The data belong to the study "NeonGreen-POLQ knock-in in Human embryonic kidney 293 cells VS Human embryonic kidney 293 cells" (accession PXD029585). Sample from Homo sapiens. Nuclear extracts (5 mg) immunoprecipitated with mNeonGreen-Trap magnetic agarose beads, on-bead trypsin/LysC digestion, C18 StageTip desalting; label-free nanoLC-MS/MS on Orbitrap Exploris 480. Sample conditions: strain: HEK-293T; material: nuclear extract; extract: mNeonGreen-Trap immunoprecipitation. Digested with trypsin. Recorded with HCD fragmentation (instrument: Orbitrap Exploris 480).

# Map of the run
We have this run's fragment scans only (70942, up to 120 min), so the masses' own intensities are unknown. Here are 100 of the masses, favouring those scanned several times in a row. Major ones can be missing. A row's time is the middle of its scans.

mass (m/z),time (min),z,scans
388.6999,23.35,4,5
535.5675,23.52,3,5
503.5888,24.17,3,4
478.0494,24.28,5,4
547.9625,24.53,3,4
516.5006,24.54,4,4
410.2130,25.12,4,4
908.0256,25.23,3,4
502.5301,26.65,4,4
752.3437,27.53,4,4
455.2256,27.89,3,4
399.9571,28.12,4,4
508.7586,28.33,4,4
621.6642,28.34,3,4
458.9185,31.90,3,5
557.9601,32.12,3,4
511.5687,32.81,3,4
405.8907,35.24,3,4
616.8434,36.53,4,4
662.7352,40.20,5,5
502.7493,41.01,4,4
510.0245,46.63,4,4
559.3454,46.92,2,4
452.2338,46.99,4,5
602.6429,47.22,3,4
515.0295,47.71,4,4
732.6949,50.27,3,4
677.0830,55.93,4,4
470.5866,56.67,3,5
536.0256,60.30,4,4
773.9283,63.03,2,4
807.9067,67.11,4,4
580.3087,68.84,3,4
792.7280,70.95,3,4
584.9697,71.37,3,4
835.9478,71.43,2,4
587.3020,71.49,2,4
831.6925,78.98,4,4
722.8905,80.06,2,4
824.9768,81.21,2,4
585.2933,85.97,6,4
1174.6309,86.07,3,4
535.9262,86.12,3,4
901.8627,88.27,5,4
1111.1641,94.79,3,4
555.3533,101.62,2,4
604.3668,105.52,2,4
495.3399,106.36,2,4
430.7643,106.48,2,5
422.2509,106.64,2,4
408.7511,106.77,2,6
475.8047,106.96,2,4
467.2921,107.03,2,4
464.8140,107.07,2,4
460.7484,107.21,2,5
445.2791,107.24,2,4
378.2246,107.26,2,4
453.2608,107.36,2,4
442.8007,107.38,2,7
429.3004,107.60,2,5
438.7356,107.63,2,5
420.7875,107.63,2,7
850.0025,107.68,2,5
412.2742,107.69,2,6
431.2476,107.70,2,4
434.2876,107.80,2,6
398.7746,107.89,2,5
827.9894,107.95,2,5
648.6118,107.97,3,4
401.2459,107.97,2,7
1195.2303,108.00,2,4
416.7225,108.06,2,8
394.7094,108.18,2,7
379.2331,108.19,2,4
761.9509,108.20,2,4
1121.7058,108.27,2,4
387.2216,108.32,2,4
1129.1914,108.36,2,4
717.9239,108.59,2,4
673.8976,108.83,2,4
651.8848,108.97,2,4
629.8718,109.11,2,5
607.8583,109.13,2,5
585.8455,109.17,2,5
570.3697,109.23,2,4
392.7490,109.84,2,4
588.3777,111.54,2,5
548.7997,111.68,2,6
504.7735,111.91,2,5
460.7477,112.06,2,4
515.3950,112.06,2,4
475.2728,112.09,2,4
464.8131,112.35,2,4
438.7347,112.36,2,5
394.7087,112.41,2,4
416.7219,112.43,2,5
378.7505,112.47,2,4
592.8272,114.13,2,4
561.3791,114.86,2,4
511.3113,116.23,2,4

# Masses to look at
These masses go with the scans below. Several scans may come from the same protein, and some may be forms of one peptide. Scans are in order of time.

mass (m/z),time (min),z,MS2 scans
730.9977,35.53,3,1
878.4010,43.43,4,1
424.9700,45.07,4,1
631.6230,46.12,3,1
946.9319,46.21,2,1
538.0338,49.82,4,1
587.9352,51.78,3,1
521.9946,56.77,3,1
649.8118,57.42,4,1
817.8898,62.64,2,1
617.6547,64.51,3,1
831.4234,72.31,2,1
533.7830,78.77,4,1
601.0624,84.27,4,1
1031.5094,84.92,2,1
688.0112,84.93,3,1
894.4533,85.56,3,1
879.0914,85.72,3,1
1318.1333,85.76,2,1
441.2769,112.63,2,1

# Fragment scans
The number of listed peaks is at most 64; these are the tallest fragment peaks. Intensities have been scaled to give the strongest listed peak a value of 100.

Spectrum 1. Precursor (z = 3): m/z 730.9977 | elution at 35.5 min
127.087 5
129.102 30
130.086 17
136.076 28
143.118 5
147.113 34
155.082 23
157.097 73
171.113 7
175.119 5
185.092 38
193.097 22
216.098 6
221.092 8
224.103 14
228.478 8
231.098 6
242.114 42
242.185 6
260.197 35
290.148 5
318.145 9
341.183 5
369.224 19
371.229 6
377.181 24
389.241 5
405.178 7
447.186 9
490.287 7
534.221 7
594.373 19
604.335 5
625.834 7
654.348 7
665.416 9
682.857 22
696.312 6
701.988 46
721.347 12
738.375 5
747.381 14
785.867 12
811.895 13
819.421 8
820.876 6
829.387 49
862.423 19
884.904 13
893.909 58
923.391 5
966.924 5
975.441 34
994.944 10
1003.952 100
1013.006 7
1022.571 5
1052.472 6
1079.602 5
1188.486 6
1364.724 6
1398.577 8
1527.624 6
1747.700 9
Putative peptide: SPGYESESSRYESQNTELK
How sure: confident
Protein: Zinc finger protein 768 (ZNF768, Q9H5H4)
Interpreted peaks:
- int. PG-CO, 127.09
- y1-H2O, 129.10
- y1-NH3, 130.09
- immonium Y, 136.08
- y1, 147.11
- int. PG, 155.08
- a2, 157.10
- b2, 185.09
- int. GY-CO, 193.10
- int. SQ, 216.10
- int. GY, 221.09
- b3-H2O, 224.10
- int. TE, 231.10
- b3, 242.11
- y2-H2O, 242.19
- y2, 260.20
- int. PGY, 318.15
- y3-H2O, 371.23
- a4, 377.18
- y3, 389.24
- b4, 405.18
- int. PGYE, 447.19
- y4, 490.29
- b5, 534.22
- y5, 604.34
- y18+++, 701.99
- y12++, 721.35
- y13++, 785.87
- y7, 819.42
- y14-NH3++, 820.88
- y14++, 829.39
- y15-H2O++, 884.90
- y15++, 893.91
- y16-NH3++, 966.92
- y16++, 975.44
- y17-H2O++, 994.94
- y17++, 1003.95
- y18++, 1052.47

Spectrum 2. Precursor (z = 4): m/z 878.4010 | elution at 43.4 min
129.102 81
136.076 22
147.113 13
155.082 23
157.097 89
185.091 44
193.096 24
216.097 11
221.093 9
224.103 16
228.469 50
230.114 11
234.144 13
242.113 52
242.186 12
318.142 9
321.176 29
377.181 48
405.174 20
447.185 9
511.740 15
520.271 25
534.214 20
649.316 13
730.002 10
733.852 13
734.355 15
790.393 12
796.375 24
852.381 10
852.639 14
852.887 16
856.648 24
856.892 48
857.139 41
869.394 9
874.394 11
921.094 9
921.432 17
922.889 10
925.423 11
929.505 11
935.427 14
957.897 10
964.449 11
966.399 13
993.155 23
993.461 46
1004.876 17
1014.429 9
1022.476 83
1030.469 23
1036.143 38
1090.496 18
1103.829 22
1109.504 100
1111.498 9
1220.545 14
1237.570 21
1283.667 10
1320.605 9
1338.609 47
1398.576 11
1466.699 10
Relative to scan 1, the neutral mass is about 1319.60 Da heavier. Recurring here: that scan's b2, b3, b4, b5 and y1.
Putative peptide: SPGYESESSRYESQNTELKTQSPEFEAQSSK
How sure: confident
Protein: Zinc finger protein 768 (ZNF768, Q9H5H4)
Interpreted peaks:
- y1-H2O, 129.10
- immonium Y, 136.08
- y1, 147.11
- int. PG, 155.08
- a2, 157.10
- b2, 185.09
- int. GY-CO, 193.10
- int. SQ, 216.10
- int. GY, 221.09
- b3-H2O, 224.10
- int. TQ, 230.11
- y2, 234.14
- b3, 242.11
- int. LK, 242.19
- int. PGY, 318.14
- y3, 321.18
- a4, 377.18
- b4, 405.17
- int. PGYE, 447.19
- y9++, 511.74
- y5, 520.27
- b5, 534.21
- y6, 649.32
- y13++, 733.85
- y13++ isotope, 734.36
- y14++, 790.39
- y7, 796.38
- y24+++, 921.09
- y24+++ isotope, 921.43
- y8, 925.42
- b17-NH3++, 957.90
- b17++, 966.40
- b18-NH3++, 1014.43
- y9, 1022.48
- y27+++, 1036.14
- y28+++, 1090.50
- y10, 1109.50
- y11-NH3, 1220.55
- y11, 1237.57
- y12-H2O, 1320.61
- y12, 1338.61
- y13, 1466.70

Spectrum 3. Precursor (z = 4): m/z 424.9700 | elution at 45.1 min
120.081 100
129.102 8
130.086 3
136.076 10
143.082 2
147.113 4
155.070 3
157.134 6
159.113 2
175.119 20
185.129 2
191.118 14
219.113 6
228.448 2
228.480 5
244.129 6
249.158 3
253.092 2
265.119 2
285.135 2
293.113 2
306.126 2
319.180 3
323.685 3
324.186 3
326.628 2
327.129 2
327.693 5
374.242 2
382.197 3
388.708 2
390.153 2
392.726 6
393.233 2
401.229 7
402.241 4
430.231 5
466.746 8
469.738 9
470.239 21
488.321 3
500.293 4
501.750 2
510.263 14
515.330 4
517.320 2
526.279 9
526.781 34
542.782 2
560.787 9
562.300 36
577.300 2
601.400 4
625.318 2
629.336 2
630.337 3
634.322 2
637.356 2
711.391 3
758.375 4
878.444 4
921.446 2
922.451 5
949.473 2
Putative peptide: KDSVFTSMFHSVRR
How sure: confident
Protein: Unhealthy ribosome biogenesis protein 2 homolog (URB2, Q14146)
Interpreted peaks:
- immonium F, 120.08
- y1, 175.12
- b2, 244.13
- int. FH, 285.14
- y5-NH3++, 319.18
- y5++, 327.69
- y6++, 401.23
- b4, 430.23
- y7++, 466.75
- y4-NH3, 500.29
- y8-NH3++, 501.75
- y8++, 510.26
- y4, 517.32
- y9++, 560.79
- b5, 577.30
- y10-H2O++, 625.32
- y10++, 634.32
- y5-NH3, 637.36

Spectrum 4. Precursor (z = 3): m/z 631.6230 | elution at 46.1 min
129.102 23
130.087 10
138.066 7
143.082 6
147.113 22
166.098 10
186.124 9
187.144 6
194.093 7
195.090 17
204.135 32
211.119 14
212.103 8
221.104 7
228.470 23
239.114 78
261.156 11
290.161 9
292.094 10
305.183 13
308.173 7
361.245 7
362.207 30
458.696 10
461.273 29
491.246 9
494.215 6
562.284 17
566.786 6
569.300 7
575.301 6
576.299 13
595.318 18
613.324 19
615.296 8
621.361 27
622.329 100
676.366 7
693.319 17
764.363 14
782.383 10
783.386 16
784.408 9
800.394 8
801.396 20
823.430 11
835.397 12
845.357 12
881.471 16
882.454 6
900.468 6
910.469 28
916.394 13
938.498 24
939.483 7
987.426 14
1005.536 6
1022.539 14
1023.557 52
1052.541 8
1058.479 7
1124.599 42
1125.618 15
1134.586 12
Putative peptide: KEEEEEAAAAAAMATEGGK
How sure: confident
Protein: Transcription factor Sp4 (SP4, Q02446)
Interpreted peaks:
- y1-H2O, 129.10
- y1-NH3, 130.09
- y1, 147.11
- y2-H2O, 186.12
- y2, 204.14
- y3, 261.16
- b8++, 458.70
- y5, 491.25
- b9++, 494.22
- y6, 562.28
- y7, 693.32
- y8, 764.36
- y9, 835.40
- b7, 845.36
- b8, 916.39
- b9, 987.43
- b10, 1058.48
Another precursor seems to contribute: NPNGPYPYTLK, charge 2, m/z 632.32; its peaks: b2 212.10, y3 361.25, y5 621.36, y8 938.50, y9 1052.54

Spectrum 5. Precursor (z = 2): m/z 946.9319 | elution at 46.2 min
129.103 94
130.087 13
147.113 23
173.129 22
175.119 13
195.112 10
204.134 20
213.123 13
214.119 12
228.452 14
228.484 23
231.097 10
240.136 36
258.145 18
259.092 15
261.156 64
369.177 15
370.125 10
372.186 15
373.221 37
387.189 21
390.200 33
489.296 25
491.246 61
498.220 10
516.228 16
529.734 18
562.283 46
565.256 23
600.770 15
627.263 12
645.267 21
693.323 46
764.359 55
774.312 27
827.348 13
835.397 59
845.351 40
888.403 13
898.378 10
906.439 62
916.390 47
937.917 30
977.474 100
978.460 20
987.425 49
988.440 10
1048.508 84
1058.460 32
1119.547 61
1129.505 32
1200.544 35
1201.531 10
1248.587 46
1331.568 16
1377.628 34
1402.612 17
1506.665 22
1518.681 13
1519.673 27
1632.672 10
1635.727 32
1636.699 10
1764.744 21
The same neutral mass as scan 4, in a different charge state and at about the same time. The peaks in common include scan 4's y1, y2, y3, y5, y6, y7, y8 and y9.
Putative peptide: KEEEEEAAAAAAMATEGGK
How sure: confident
Protein: Transcription factor Sp4 (SP4, Q02446)
Interpreted peaks:
- y1-H2O, 129.10
- y1-NH3, 130.09
- y1, 147.11
- y2, 204.13
- int. AAA, 214.12
- int. TE, 231.10
- b2-H2O, 240.14
- b2, 258.15
- int. EE, 259.09
- y3, 261.16
- b3-H2O, 369.18
- y4-H2O, 372.19
- b3, 387.19
- y4, 390.20
- y5, 491.25
- b4-H2O, 498.22
- b4, 516.23
- b10++, 529.73
- y6, 562.28
- b11++, 565.26
- b12++, 600.77
- b5-H2O, 627.26
- b5, 645.27
- y7, 693.32
- y8, 764.36
- b6, 774.31
- b7-H2O, 827.35
- y9, 835.40
- b7, 845.35
- b8-H2O, 898.38
- y10, 906.44
- b8, 916.39
- p-H2O++, 937.92
- y11, 977.47
- b9, 987.43
- y12, 1048.51
- b10, 1058.46
- y13, 1119.55
- b11, 1129.51
- b12, 1200.54
- y14, 1248.59
- b13, 1331.57
- y15, 1377.63
- b14, 1402.61
- y16, 1506.67
- y17, 1635.73
- y18, 1764.74

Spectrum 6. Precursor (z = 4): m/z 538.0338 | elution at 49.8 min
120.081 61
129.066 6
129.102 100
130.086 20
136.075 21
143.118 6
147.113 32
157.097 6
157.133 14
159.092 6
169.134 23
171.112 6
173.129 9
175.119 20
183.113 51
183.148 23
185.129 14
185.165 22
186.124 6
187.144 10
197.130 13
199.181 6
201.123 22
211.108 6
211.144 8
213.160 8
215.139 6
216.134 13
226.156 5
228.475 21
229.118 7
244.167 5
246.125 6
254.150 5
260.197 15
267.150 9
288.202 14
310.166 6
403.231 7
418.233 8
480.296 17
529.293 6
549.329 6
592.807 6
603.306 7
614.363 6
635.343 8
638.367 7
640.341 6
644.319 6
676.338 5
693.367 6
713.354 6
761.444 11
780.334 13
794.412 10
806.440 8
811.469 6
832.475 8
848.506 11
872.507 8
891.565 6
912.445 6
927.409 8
Putative peptide: EVNGHEVGNNPKELQELLK selected as M+2
How sure: fairly confident
Protein: Protein PALS2 (PALS2, Q9NZW5)
Interpreted peaks:
- y1-H2O, 129.10
- y1-NH3, 130.09
- y1, 147.11
- y3++, 187.14
- a2, 201.12
- b2-H2O, 211.11
- b2, 229.12
- y2, 260.20
- y9++, 549.33
- y17+++, 640.34
- y7, 872.51

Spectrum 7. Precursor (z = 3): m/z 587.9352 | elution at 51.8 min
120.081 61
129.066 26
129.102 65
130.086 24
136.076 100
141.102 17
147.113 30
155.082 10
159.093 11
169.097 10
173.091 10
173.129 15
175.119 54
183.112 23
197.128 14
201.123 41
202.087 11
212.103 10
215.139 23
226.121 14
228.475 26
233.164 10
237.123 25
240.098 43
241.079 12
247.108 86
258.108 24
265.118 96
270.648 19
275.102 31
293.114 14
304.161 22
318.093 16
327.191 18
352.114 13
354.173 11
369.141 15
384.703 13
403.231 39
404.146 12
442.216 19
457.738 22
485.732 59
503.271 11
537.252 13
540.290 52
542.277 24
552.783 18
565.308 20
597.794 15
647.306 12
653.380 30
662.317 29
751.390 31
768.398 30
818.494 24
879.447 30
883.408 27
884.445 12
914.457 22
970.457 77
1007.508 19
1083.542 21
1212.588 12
Putative peptide: EYEQELSDDLHVER
How sure: confident
Protein: Large ribosomal subunit protein mL55 (MRPL55, Q7Z7F7)
Interpreted peaks:
- immonium Y, 136.08
- int. LS-CO, 173.13
- y1, 175.12
- int. LS-H2O, 183.11
- int. LS, 201.12
- int. EQ-H2O, 240.10
- int. EQ, 258.11
- a2, 265.12
- y4++, 270.65
- b2-H2O, 275.10
- b2, 293.11
- y2, 304.16
- int. SDD, 318.09
- y5++, 327.19
- y6++, 384.70
- y3, 403.23
- b3-H2O, 404.15
- y7++, 442.22
- y8++, 485.73
- y4, 540.29
- y9++, 542.28
- y10-H2O++, 597.79
- y5, 653.38
- y11-NH3++, 662.32
- y6, 768.40
- y8, 970.46
- y9, 1083.54
- y10, 1212.59

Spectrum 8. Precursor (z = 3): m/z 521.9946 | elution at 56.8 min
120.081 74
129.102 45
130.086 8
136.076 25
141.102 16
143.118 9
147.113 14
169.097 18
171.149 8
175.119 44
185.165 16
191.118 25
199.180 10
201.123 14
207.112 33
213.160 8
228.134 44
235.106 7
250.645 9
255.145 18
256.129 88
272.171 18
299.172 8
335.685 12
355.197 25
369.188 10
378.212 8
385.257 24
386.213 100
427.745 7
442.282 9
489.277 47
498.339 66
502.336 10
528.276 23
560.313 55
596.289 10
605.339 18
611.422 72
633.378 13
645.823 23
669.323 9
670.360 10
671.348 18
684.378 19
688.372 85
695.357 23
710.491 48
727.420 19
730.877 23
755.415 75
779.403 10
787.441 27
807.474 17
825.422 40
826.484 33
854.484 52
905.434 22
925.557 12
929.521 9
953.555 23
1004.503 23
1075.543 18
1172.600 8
Putative peptide: ALRQSAGAVVIILPR
How sure: confident
Protein: BOS complex subunit NCLN (NCLN, Q969V3)
Interpreted peaks:
- y1, 175.12
- int. GAV, 228.13
- y2-NH3, 255.15
- y2, 272.17
- int. AGAV, 299.17
- b8++, 378.21
- y3, 385.26
- b9++, 427.75
- y4, 498.34
- y5, 611.42
- b7, 684.38
- y6, 710.49
- a8, 727.42
- b8, 755.42
- a9, 826.48
- b9, 854.48
- a10, 925.56
- b10, 953.56

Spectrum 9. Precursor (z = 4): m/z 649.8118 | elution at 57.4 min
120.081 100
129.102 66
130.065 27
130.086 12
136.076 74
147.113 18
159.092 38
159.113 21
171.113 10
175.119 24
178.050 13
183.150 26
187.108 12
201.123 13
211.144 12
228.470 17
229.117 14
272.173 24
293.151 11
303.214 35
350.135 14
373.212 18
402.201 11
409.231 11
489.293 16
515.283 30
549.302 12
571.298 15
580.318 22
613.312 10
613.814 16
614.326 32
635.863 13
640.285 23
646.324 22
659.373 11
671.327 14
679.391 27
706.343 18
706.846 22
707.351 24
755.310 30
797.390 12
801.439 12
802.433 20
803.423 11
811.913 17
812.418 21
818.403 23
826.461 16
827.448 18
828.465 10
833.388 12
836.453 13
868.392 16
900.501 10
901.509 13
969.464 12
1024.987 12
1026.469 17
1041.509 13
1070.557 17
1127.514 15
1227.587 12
Putative peptide: VSDFVKENSPEHWLQNDWHTK
How sure: fairly confident
Protein: Mediator of RNA polymerase II transcription subunit 23 (MED23, Q9ULK4)
Interpreted peaks:
- immonium F, 120.08
- y1-H2O, 129.10
- y1-NH3, 130.09
- y1, 147.11
- immonium W, 159.09
- a2, 159.11
- b2, 187.11
- y4, 571.30
- y16++, 1024.99
- y8, 1041.51
- y9, 1227.59

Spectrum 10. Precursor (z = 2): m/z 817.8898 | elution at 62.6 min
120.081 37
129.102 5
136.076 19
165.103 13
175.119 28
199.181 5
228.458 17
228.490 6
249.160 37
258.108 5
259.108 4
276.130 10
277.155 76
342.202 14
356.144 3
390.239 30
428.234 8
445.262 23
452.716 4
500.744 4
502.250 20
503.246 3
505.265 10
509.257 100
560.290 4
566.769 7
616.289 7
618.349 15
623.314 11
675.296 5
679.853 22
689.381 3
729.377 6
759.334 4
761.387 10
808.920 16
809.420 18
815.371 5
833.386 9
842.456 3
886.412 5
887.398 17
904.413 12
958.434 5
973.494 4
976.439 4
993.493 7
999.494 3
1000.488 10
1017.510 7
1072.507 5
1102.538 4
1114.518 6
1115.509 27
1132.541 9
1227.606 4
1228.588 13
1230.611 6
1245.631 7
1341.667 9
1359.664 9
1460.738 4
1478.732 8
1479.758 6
Putative peptide: FQEGAEMLLNPEEK
How sure: confident
Protein: Zinc finger protein 768 (ZNF768, Q9H5H4)
Interpreted peaks:
- immonium F, 120.08
- y1-H2O, 129.10
- b2-NH3, 259.11
- b2, 276.13
- y4, 502.25
- y5, 616.29
- y6, 729.38
- y7, 842.46
- y8, 973.49
- y9, 1102.54
- b10-H2O, 1115.51
- y11, 1230.61
- y12, 1359.66
Another precursor seems to contribute: LYLIDLAGSEDNRR, charge 2, m/z 817.93; its peaks: y1 175.12, b2 277.16, b3 390.24, y3 445.26, y4 560.29, b5 618.35, y7 833.39, y8 904.41, b13 1460.74

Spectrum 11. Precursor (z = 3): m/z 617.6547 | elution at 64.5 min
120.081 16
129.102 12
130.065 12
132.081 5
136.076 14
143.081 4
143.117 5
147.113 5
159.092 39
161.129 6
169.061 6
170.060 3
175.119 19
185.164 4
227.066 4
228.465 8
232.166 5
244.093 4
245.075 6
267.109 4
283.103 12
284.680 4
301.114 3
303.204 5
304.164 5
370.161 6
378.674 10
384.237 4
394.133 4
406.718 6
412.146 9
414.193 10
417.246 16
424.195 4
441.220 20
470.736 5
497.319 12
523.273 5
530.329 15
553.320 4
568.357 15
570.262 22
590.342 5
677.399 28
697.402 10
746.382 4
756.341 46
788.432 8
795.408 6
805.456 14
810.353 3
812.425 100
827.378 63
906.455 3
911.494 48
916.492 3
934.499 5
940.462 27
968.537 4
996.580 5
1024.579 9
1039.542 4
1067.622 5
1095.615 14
Putative peptide: RINLAEDVLAWEHER
How sure: confident
Protein: BOS complex subunit NCLN (NCLN, Q969V3)
Interpreted peaks:
- immonium W, 159.09
- y1, 175.12
- int. ED-H2O, 227.07
- int. ED, 245.08
- int. EH, 267.11
- b5++, 284.68
- y2, 304.16
- y5-NH3++, 370.16
- y5++, 378.67
- b3, 384.24
- b7++, 406.72
- y6++, 414.19
- y3-NH3, 424.20
- y3, 441.22
- y7++, 470.74
- b4, 497.32
- b5, 568.36
- y4, 570.26
- b6, 697.40
- y5, 756.34
- y6-NH3, 810.35
- b7, 812.43
- y6, 827.38
- b8, 911.49
- y7, 940.46
- a9, 996.58
- b9, 1024.58
- a10, 1067.62
- b10, 1095.62

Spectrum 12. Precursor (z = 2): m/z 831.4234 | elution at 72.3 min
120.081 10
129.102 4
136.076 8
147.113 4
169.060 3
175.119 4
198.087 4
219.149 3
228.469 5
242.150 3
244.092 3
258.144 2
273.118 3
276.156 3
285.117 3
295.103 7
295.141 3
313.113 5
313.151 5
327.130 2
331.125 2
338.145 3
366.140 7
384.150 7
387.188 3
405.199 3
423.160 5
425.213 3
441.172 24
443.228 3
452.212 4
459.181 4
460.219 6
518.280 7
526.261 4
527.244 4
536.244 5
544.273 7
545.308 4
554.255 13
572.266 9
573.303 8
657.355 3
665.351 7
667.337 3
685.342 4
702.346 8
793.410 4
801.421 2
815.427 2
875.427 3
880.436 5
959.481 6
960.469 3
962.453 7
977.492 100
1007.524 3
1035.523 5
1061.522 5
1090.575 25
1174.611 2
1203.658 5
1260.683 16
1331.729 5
Putative peptide: EGGSAGLIPSQFLEEK
How sure: confident
Protein: Protein PALS2 (PALS2, Q9NZW5)
Interpreted peaks:
- immonium F, 120.08
- y1-H2O, 129.10
- y1, 147.11
- b2-H2O, 169.06
- int. AGL, 242.15
- b3, 244.09
- y2-H2O, 258.14
- int. GGSA, 273.12
- y2, 276.16
- int. PSQ-H2O, 295.14
- b4-H2O, 313.11
- int. PSQ, 313.15
- b4, 331.13
- b5-H2O, 384.15
- y3-H2O, 387.19
- y3, 405.20
- b6-H2O, 441.17
- b6, 459.18
- int. PSQF, 460.22
- y4, 518.28
- a7, 544.27
- b7-H2O, 554.26
- b7, 572.27
- int. PSQFL, 573.30
- y12-H2O++, 657.36
- y5, 665.35
- b8-H2O, 667.34
- b8, 685.34
- int. PSQFLE, 702.35
- y6, 793.41
- y7, 880.44
- y8-H2O, 959.48
- y8-NH3, 960.47
- y8, 977.49
- y9, 1090.58
- y10, 1203.66
- y11, 1260.68
- y12, 1331.73

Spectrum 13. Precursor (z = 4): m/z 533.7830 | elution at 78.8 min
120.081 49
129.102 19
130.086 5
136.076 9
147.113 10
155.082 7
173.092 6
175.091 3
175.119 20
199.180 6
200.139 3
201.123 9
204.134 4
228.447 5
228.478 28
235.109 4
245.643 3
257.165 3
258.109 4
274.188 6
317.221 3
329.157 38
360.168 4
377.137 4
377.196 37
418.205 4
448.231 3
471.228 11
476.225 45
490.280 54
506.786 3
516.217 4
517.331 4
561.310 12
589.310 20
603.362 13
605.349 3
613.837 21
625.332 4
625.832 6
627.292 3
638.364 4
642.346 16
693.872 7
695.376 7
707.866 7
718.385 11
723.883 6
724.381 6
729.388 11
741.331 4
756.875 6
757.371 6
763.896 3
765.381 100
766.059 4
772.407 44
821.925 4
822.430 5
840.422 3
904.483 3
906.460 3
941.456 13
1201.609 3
Putative peptide: RGDFIPGLRVDGMDILCVR
How sure: confident
Protein: Pyruvate dehydrogenase E1 component subunit alpha, somatic form, mitochondrial (PDHA1, P08559)
Interpreted peaks:
- immonium F, 120.08
- int. PG, 155.08
- y1, 175.12
- y4++, 245.64
- y2-NH3, 257.17
- y2, 274.19
- b3, 329.16
- y3-NH3, 360.17
- y3, 377.20
- a4, 448.23
- b4, 476.23
- y4, 490.28
- b9++, 506.79
- a5, 561.31
- b5, 589.31
- y5, 603.36
- b11++, 613.84
- int. PGLRVD, 638.36
- b12++, 642.35
- y12++, 695.38
- b13++, 707.87
- y6, 718.39
- y13++, 723.88
- y13++ isotope, 724.38
- b14-NH3++, 756.88
- b14-NH3++ isotope, 757.37
- y14-NH3++, 763.90
- b14++, 765.38
- y14++, 772.41
- b15++, 821.93
- b15++ isotope, 822.43
- y8, 906.46

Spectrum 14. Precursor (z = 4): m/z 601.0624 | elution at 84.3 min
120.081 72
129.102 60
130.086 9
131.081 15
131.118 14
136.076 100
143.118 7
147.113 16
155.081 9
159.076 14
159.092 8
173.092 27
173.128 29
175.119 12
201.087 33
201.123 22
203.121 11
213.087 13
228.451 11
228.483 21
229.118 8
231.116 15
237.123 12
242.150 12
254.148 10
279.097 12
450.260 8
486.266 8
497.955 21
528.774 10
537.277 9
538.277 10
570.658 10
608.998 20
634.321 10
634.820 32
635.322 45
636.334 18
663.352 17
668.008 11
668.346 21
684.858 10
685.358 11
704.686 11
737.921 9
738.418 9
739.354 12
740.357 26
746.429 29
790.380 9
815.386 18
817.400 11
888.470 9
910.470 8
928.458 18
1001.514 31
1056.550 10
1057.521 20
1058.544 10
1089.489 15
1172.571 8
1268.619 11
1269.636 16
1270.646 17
Putative peptide: ASLQPGMRDIFKELYNDYLK
How sure: fairly confident
Protein: Unhealthy ribosome biogenesis protein 2 homolog (URB2, Q14146)
Interpreted peaks:
- immonium F, 120.08
- y1-H2O, 129.10
- y1-NH3, 130.09
- a2, 131.08
- immonium Y, 136.08
- y1, 147.11
- b2, 159.08
- b3-H2O, 254.15
- y5-H2O, 634.32
- y16+++, 668.01
- y16+++ isotope, 668.35
- y6, 815.39
- y7-H2O, 910.47
- y16++, 1001.51
- y8, 1057.52

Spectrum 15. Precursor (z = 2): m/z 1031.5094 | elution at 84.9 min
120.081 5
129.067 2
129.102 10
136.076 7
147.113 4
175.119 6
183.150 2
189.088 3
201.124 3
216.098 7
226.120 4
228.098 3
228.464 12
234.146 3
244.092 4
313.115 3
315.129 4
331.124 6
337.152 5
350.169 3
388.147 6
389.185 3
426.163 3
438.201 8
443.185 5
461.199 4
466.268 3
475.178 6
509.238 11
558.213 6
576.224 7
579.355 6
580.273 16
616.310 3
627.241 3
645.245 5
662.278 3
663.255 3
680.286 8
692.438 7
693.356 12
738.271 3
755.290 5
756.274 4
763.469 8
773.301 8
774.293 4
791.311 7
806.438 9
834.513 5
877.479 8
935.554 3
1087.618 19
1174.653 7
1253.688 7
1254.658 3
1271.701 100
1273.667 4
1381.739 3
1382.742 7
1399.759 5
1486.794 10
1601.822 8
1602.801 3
Putative peptide: TSGSQDSQPSPLALLAATCSK
How sure: confident
Protein: Transcription factor Sp4 (SP4, Q02446)
Interpreted peaks:
- y1-H2O, 129.10
- y1, 147.11
- b2, 189.09
- int. SQ, 216.10
- int. QP, 226.12
- b3-H2O, 228.10
- y2, 234.15
- int. QD, 244.09
- int. SQD-H2O, 313.12
- b4-H2O, 315.13
- int. SQD, 331.12
- y3, 337.15
- int. GSQD, 388.15
- y4, 438.20
- b5-H2O, 443.19
- b5, 461.20
- int. PSPLA, 466.27
- y5, 509.24
- b6-H2O, 558.21
- b6, 576.22
- y6, 580.27
- b7-H2O, 645.25
- b7, 663.26
- y7, 693.36
- b8-H2O, 773.30
- b8-NH3, 774.29
- b8, 791.31
- y8, 806.44
- y9, 877.48
- y11, 1087.62
- y12, 1174.65
- y13-H2O, 1253.69
- y13-NH3, 1254.66
- y13, 1271.70
- y14-H2O, 1381.74
- y14-NH3, 1382.74
- y14, 1399.76
- y15, 1486.79
- y16, 1601.82

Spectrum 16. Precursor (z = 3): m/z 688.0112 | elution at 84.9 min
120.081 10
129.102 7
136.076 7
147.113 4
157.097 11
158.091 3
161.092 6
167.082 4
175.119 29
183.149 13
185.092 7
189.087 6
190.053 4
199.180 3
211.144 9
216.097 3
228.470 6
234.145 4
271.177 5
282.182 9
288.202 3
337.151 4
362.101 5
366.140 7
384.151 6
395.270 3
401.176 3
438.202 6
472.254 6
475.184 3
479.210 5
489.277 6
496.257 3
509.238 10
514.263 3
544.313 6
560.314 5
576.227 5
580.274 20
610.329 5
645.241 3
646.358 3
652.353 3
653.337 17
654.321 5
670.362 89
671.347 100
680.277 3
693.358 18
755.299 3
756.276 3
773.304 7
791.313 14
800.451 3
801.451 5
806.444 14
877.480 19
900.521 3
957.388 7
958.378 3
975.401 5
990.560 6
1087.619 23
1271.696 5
Same neutral mass as scan 15, at another charge and at about the same time. Recurring here: that scan's y4, y5, y6, y7, y8, y9, y11 and y13.
Putative peptide: TSGSQDSQPSPLALLAATCSK
How sure: confident
Protein: Transcription factor Sp4 (SP4, Q02446)
Interpreted peaks:
- y1-H2O, 129.10
- y1, 147.11
- a2, 161.09
- b2, 189.09
- y2, 234.15
- int. PLA, 282.18
- y3, 337.15
- y4, 438.20
- y5, 509.24
- y11++, 544.31
- b6, 576.23
- y6, 580.27
- b7-H2O, 645.24
- y20+++, 654.32
- y7, 693.36
- b8-H2O, 773.30
- b8, 791.31
- y8, 806.44
- y9, 877.48
- b10-H2O, 957.39
- b10-NH3, 958.38
- b10, 975.40
- y10, 990.56
- y11, 1087.62
- y13, 1271.70

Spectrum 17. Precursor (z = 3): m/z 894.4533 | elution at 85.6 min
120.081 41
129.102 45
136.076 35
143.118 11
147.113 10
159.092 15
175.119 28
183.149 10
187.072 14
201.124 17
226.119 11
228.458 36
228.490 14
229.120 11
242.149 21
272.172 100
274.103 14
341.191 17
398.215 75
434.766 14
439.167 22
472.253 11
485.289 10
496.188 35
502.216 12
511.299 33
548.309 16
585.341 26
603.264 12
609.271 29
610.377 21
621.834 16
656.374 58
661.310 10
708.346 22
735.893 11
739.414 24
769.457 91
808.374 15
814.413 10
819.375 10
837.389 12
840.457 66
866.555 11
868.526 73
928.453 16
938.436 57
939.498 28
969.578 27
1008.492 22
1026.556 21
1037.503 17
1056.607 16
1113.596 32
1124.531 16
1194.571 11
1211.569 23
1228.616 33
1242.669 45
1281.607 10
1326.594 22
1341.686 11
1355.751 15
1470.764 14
Putative peptide: KGGGTALAIVTSGELDSSVTEVLGS(+79.97)PR
How sure: confident
Protein: Transcription factor Sp4 (SP4, Q02446)
Interpreted peaks:
- y1, 175.12
- int. GE, 187.07
- int. VT, 201.12
- b3-NH3, 226.12
- int. LD, 229.12
- y2, 272.17
- int. SGE, 274.10
- y3-H3PO4, 341.19
- y4-H3PO4, 398.22
- b10++, 434.77
- y3, 439.17
- b6, 472.25
- b11++, 485.29
- y4, 496.19
- y5-H3PO4, 511.30
- b13-H2O++, 548.31
- b7, 585.34
- y5, 609.27
- b14++, 621.83
- b8, 656.37
- y6, 708.35
- b16++, 735.89
- y7-H3PO4, 739.41
- b9, 769.46
- b18-NH3++, 814.41
- y7-H2O, 819.38
- y7, 837.39
- y8-H3PO4, 840.46
- b10, 868.53
- y8, 938.44
- b11, 969.58
- y10-H3PO4, 1026.56
- y9, 1037.50
- b12, 1056.61
- y11-H3PO4, 1113.60
- y10, 1124.53
- y11, 1211.57
- y12-H3PO4, 1228.62
- b14, 1242.67
- y12, 1326.59
- y13-H3PO4, 1341.69
- b15, 1355.75
- b16, 1470.76

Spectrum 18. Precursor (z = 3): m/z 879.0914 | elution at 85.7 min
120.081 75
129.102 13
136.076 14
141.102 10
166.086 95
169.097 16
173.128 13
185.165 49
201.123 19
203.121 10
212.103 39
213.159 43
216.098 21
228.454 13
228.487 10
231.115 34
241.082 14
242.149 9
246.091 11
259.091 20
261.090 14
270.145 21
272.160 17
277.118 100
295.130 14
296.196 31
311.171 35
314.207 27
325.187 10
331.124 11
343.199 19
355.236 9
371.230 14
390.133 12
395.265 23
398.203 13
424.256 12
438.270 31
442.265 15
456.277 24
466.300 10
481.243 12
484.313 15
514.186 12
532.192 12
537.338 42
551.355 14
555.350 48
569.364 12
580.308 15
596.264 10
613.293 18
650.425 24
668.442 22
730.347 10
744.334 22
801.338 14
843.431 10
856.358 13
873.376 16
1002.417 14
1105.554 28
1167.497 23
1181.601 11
Putative peptide: IVTVAAISQDSNPATPNVSTNMEEF
How sure: fairly confident
Protein: Transcription factor Sp4 (SP4, Q02446)
Interpreted peaks:
- immonium F, 120.08
- int. PA-CO, 141.10
- y1, 166.09
- int. PA, 169.10
- int. VT-CO, 173.13
- a2, 185.17
- int. VT, 201.12
- int. NP, 212.10
- b2, 213.16
- int. SQ, 216.10
- int. EE-H2O, 241.08
- int. VAA, 242.15
- int. NM, 246.09
- int. EE, 259.09
- int. ME, 261.09
- int. PAT, 270.15
- int. TVA, 272.16
- y2-H2O, 277.12
- y2, 295.13
- b3-H2O, 296.20
- int. PNV, 311.17
- b3, 314.21
- int. SQD, 331.12
- int. TVAA, 343.20
- int. VAAI, 355.24
- int. VTVA, 371.23
- int. MEE, 390.13
- b4-H2O, 395.27
- int. PNVS, 398.20
- b5-H2O, 466.30
- int. PATPN, 481.24
- b5, 484.31
- b6-H2O, 537.34
- b6, 555.35
- int. PATPNV, 580.31
- int. PNVSTN, 613.29
- b7-H2O, 650.43
- y10, 1167.50

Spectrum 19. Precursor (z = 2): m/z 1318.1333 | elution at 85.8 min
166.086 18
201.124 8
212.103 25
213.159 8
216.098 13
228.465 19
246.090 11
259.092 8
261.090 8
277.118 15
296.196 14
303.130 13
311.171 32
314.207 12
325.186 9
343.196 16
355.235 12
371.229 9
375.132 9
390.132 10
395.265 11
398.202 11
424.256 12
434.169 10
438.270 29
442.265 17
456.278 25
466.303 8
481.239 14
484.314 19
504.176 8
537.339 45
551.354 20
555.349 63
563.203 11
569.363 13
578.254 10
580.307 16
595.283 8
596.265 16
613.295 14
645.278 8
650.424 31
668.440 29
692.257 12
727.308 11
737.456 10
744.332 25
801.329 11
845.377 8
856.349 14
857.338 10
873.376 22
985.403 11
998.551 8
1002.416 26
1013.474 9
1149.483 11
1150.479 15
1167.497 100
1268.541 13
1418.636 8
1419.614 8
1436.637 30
Same neutral mass as scan 18, in a different charge state and at about the same time. Shared peaks include scan 18's b2, b3, b5, b6, y1 and y10.
Putative peptide: IVTVAAISQDSNPATPNVSTNMEEF
How sure: fairly confident
Protein: Transcription factor Sp4 (SP4, Q02446)
Interpreted peaks:
- y1, 166.09
- int. VT, 201.12
- int. NP, 212.10
- b2, 213.16
- int. SQ, 216.10
- int. NM, 246.09
- int. EE, 259.09
- int. ME, 261.09
- y2-H2O, 277.12
- b3-H2O, 296.20
- int. STN, 303.13
- int. PNV, 311.17
- b3, 314.21
- int. TVAA, 343.20
- int. VAAI, 355.24
- int. VTVA, 371.23
- int. NME, 375.13
- int. MEE, 390.13
- b4-H2O, 395.27
- int. PNVS, 398.20
- int. STNM, 434.17
- b5-H2O, 466.30
- int. PATPN, 481.24
- b5, 484.31
- int. NMEE, 504.18
- b6-H2O, 537.34
- b6, 555.35
- int. PATPNV, 580.31
- int. PNVSTN, 613.30
- b7-H2O, 650.42
- b7, 668.44
- b8-H2O, 737.46
- y7, 857.34
- b10, 998.55
- y10-H2O, 1149.48
- y10-NH3, 1150.48
- y10, 1167.50
- y11, 1268.54
- y13-H2O, 1418.64
- y13-NH3, 1419.61
- y13, 1436.64

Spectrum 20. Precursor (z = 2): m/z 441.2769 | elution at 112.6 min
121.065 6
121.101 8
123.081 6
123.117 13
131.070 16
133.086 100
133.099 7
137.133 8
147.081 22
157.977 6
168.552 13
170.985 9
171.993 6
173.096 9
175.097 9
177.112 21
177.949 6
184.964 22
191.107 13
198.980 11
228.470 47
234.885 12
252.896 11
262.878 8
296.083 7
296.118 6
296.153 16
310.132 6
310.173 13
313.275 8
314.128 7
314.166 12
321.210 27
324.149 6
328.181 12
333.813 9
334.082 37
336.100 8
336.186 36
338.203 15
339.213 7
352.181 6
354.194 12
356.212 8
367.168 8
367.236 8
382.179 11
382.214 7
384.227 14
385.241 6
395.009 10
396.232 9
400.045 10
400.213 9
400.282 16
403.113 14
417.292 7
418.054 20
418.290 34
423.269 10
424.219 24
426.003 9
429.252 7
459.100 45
Putative peptide: none found

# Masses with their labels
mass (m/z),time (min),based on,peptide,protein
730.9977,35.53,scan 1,SPGYESESSRYESQNTELK,ZNF768
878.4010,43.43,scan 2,SPGYESESSRYESQNTELKTQSPEFEAQSSK,ZNF768
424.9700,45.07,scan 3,KDSVFTSMFHSVRR,URB2
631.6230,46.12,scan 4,KEEEEEAAAAAAMATEGGK,SP4
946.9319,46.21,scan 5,KEEEEEAAAAAAMATEGGK,SP4
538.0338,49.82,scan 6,EVNGHEVGNNPKELQELLK selected as M+2,PALS2
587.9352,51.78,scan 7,EYEQELSDDLHVER,MRPL55
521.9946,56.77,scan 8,ALRQSAGAVVIILPR,NCLN
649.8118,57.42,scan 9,VSDFVKENSPEHWLQNDWHTK,MED23
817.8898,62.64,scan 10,FQEGAEMLLNPEEK,ZNF768
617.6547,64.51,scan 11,RINLAEDVLAWEHER,NCLN
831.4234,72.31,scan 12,EGGSAGLIPSQFLEEK,PALS2
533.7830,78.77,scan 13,RGDFIPGLRVDGMDILCVR,PDHA1
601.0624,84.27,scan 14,ASLQPGMRDIFKELYNDYLK,URB2
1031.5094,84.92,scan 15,TSGSQDSQPSPLALLAATCSK,SP4
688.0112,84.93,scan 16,TSGSQDSQPSPLALLAATCSK,SP4
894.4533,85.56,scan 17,KGGGTALAIVTSGELDSSVTEVLGS(+79.97)PR,SP4
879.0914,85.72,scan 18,IVTVAAISQDSNPATPNVSTNMEEF,SP4
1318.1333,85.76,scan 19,IVTVAAISQDSNPATPNVSTNMEEF,SP4
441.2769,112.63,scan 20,no label,-

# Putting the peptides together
- Scans 1, 2 and 10: 3 peptides of Zinc finger protein 768 (ZNF768, Q9H5H4). These scans cover residues 139-183 of its 540 residues.
- Scans 3 and 14: 2 peptides of Unhealthy ribosome biogenesis protein 2 homolog (URB2, Q14146). These scans cover residues 1195-1208 and 1491-1510 of its 1524 residues.
- Scans 4, 5, 15, 16, 17, 18 and 19: 4 peptides of Transcription factor Sp4 (SP4, Q02446). These scans cover residues 6-24, 37-57 and 733-784 of its 784 residues.
- Scans 6 and 12: 2 peptides of Protein PALS2 (PALS2, Q9NZW5). These scans cover residues 177-195 and 267-282 of its 540 residues.
- Scans 8 and 11: 2 peptides of BOS complex subunit NCLN (NCLN, Q969V3). These scans cover residues 100-114 and 360-374 of its 563 residues.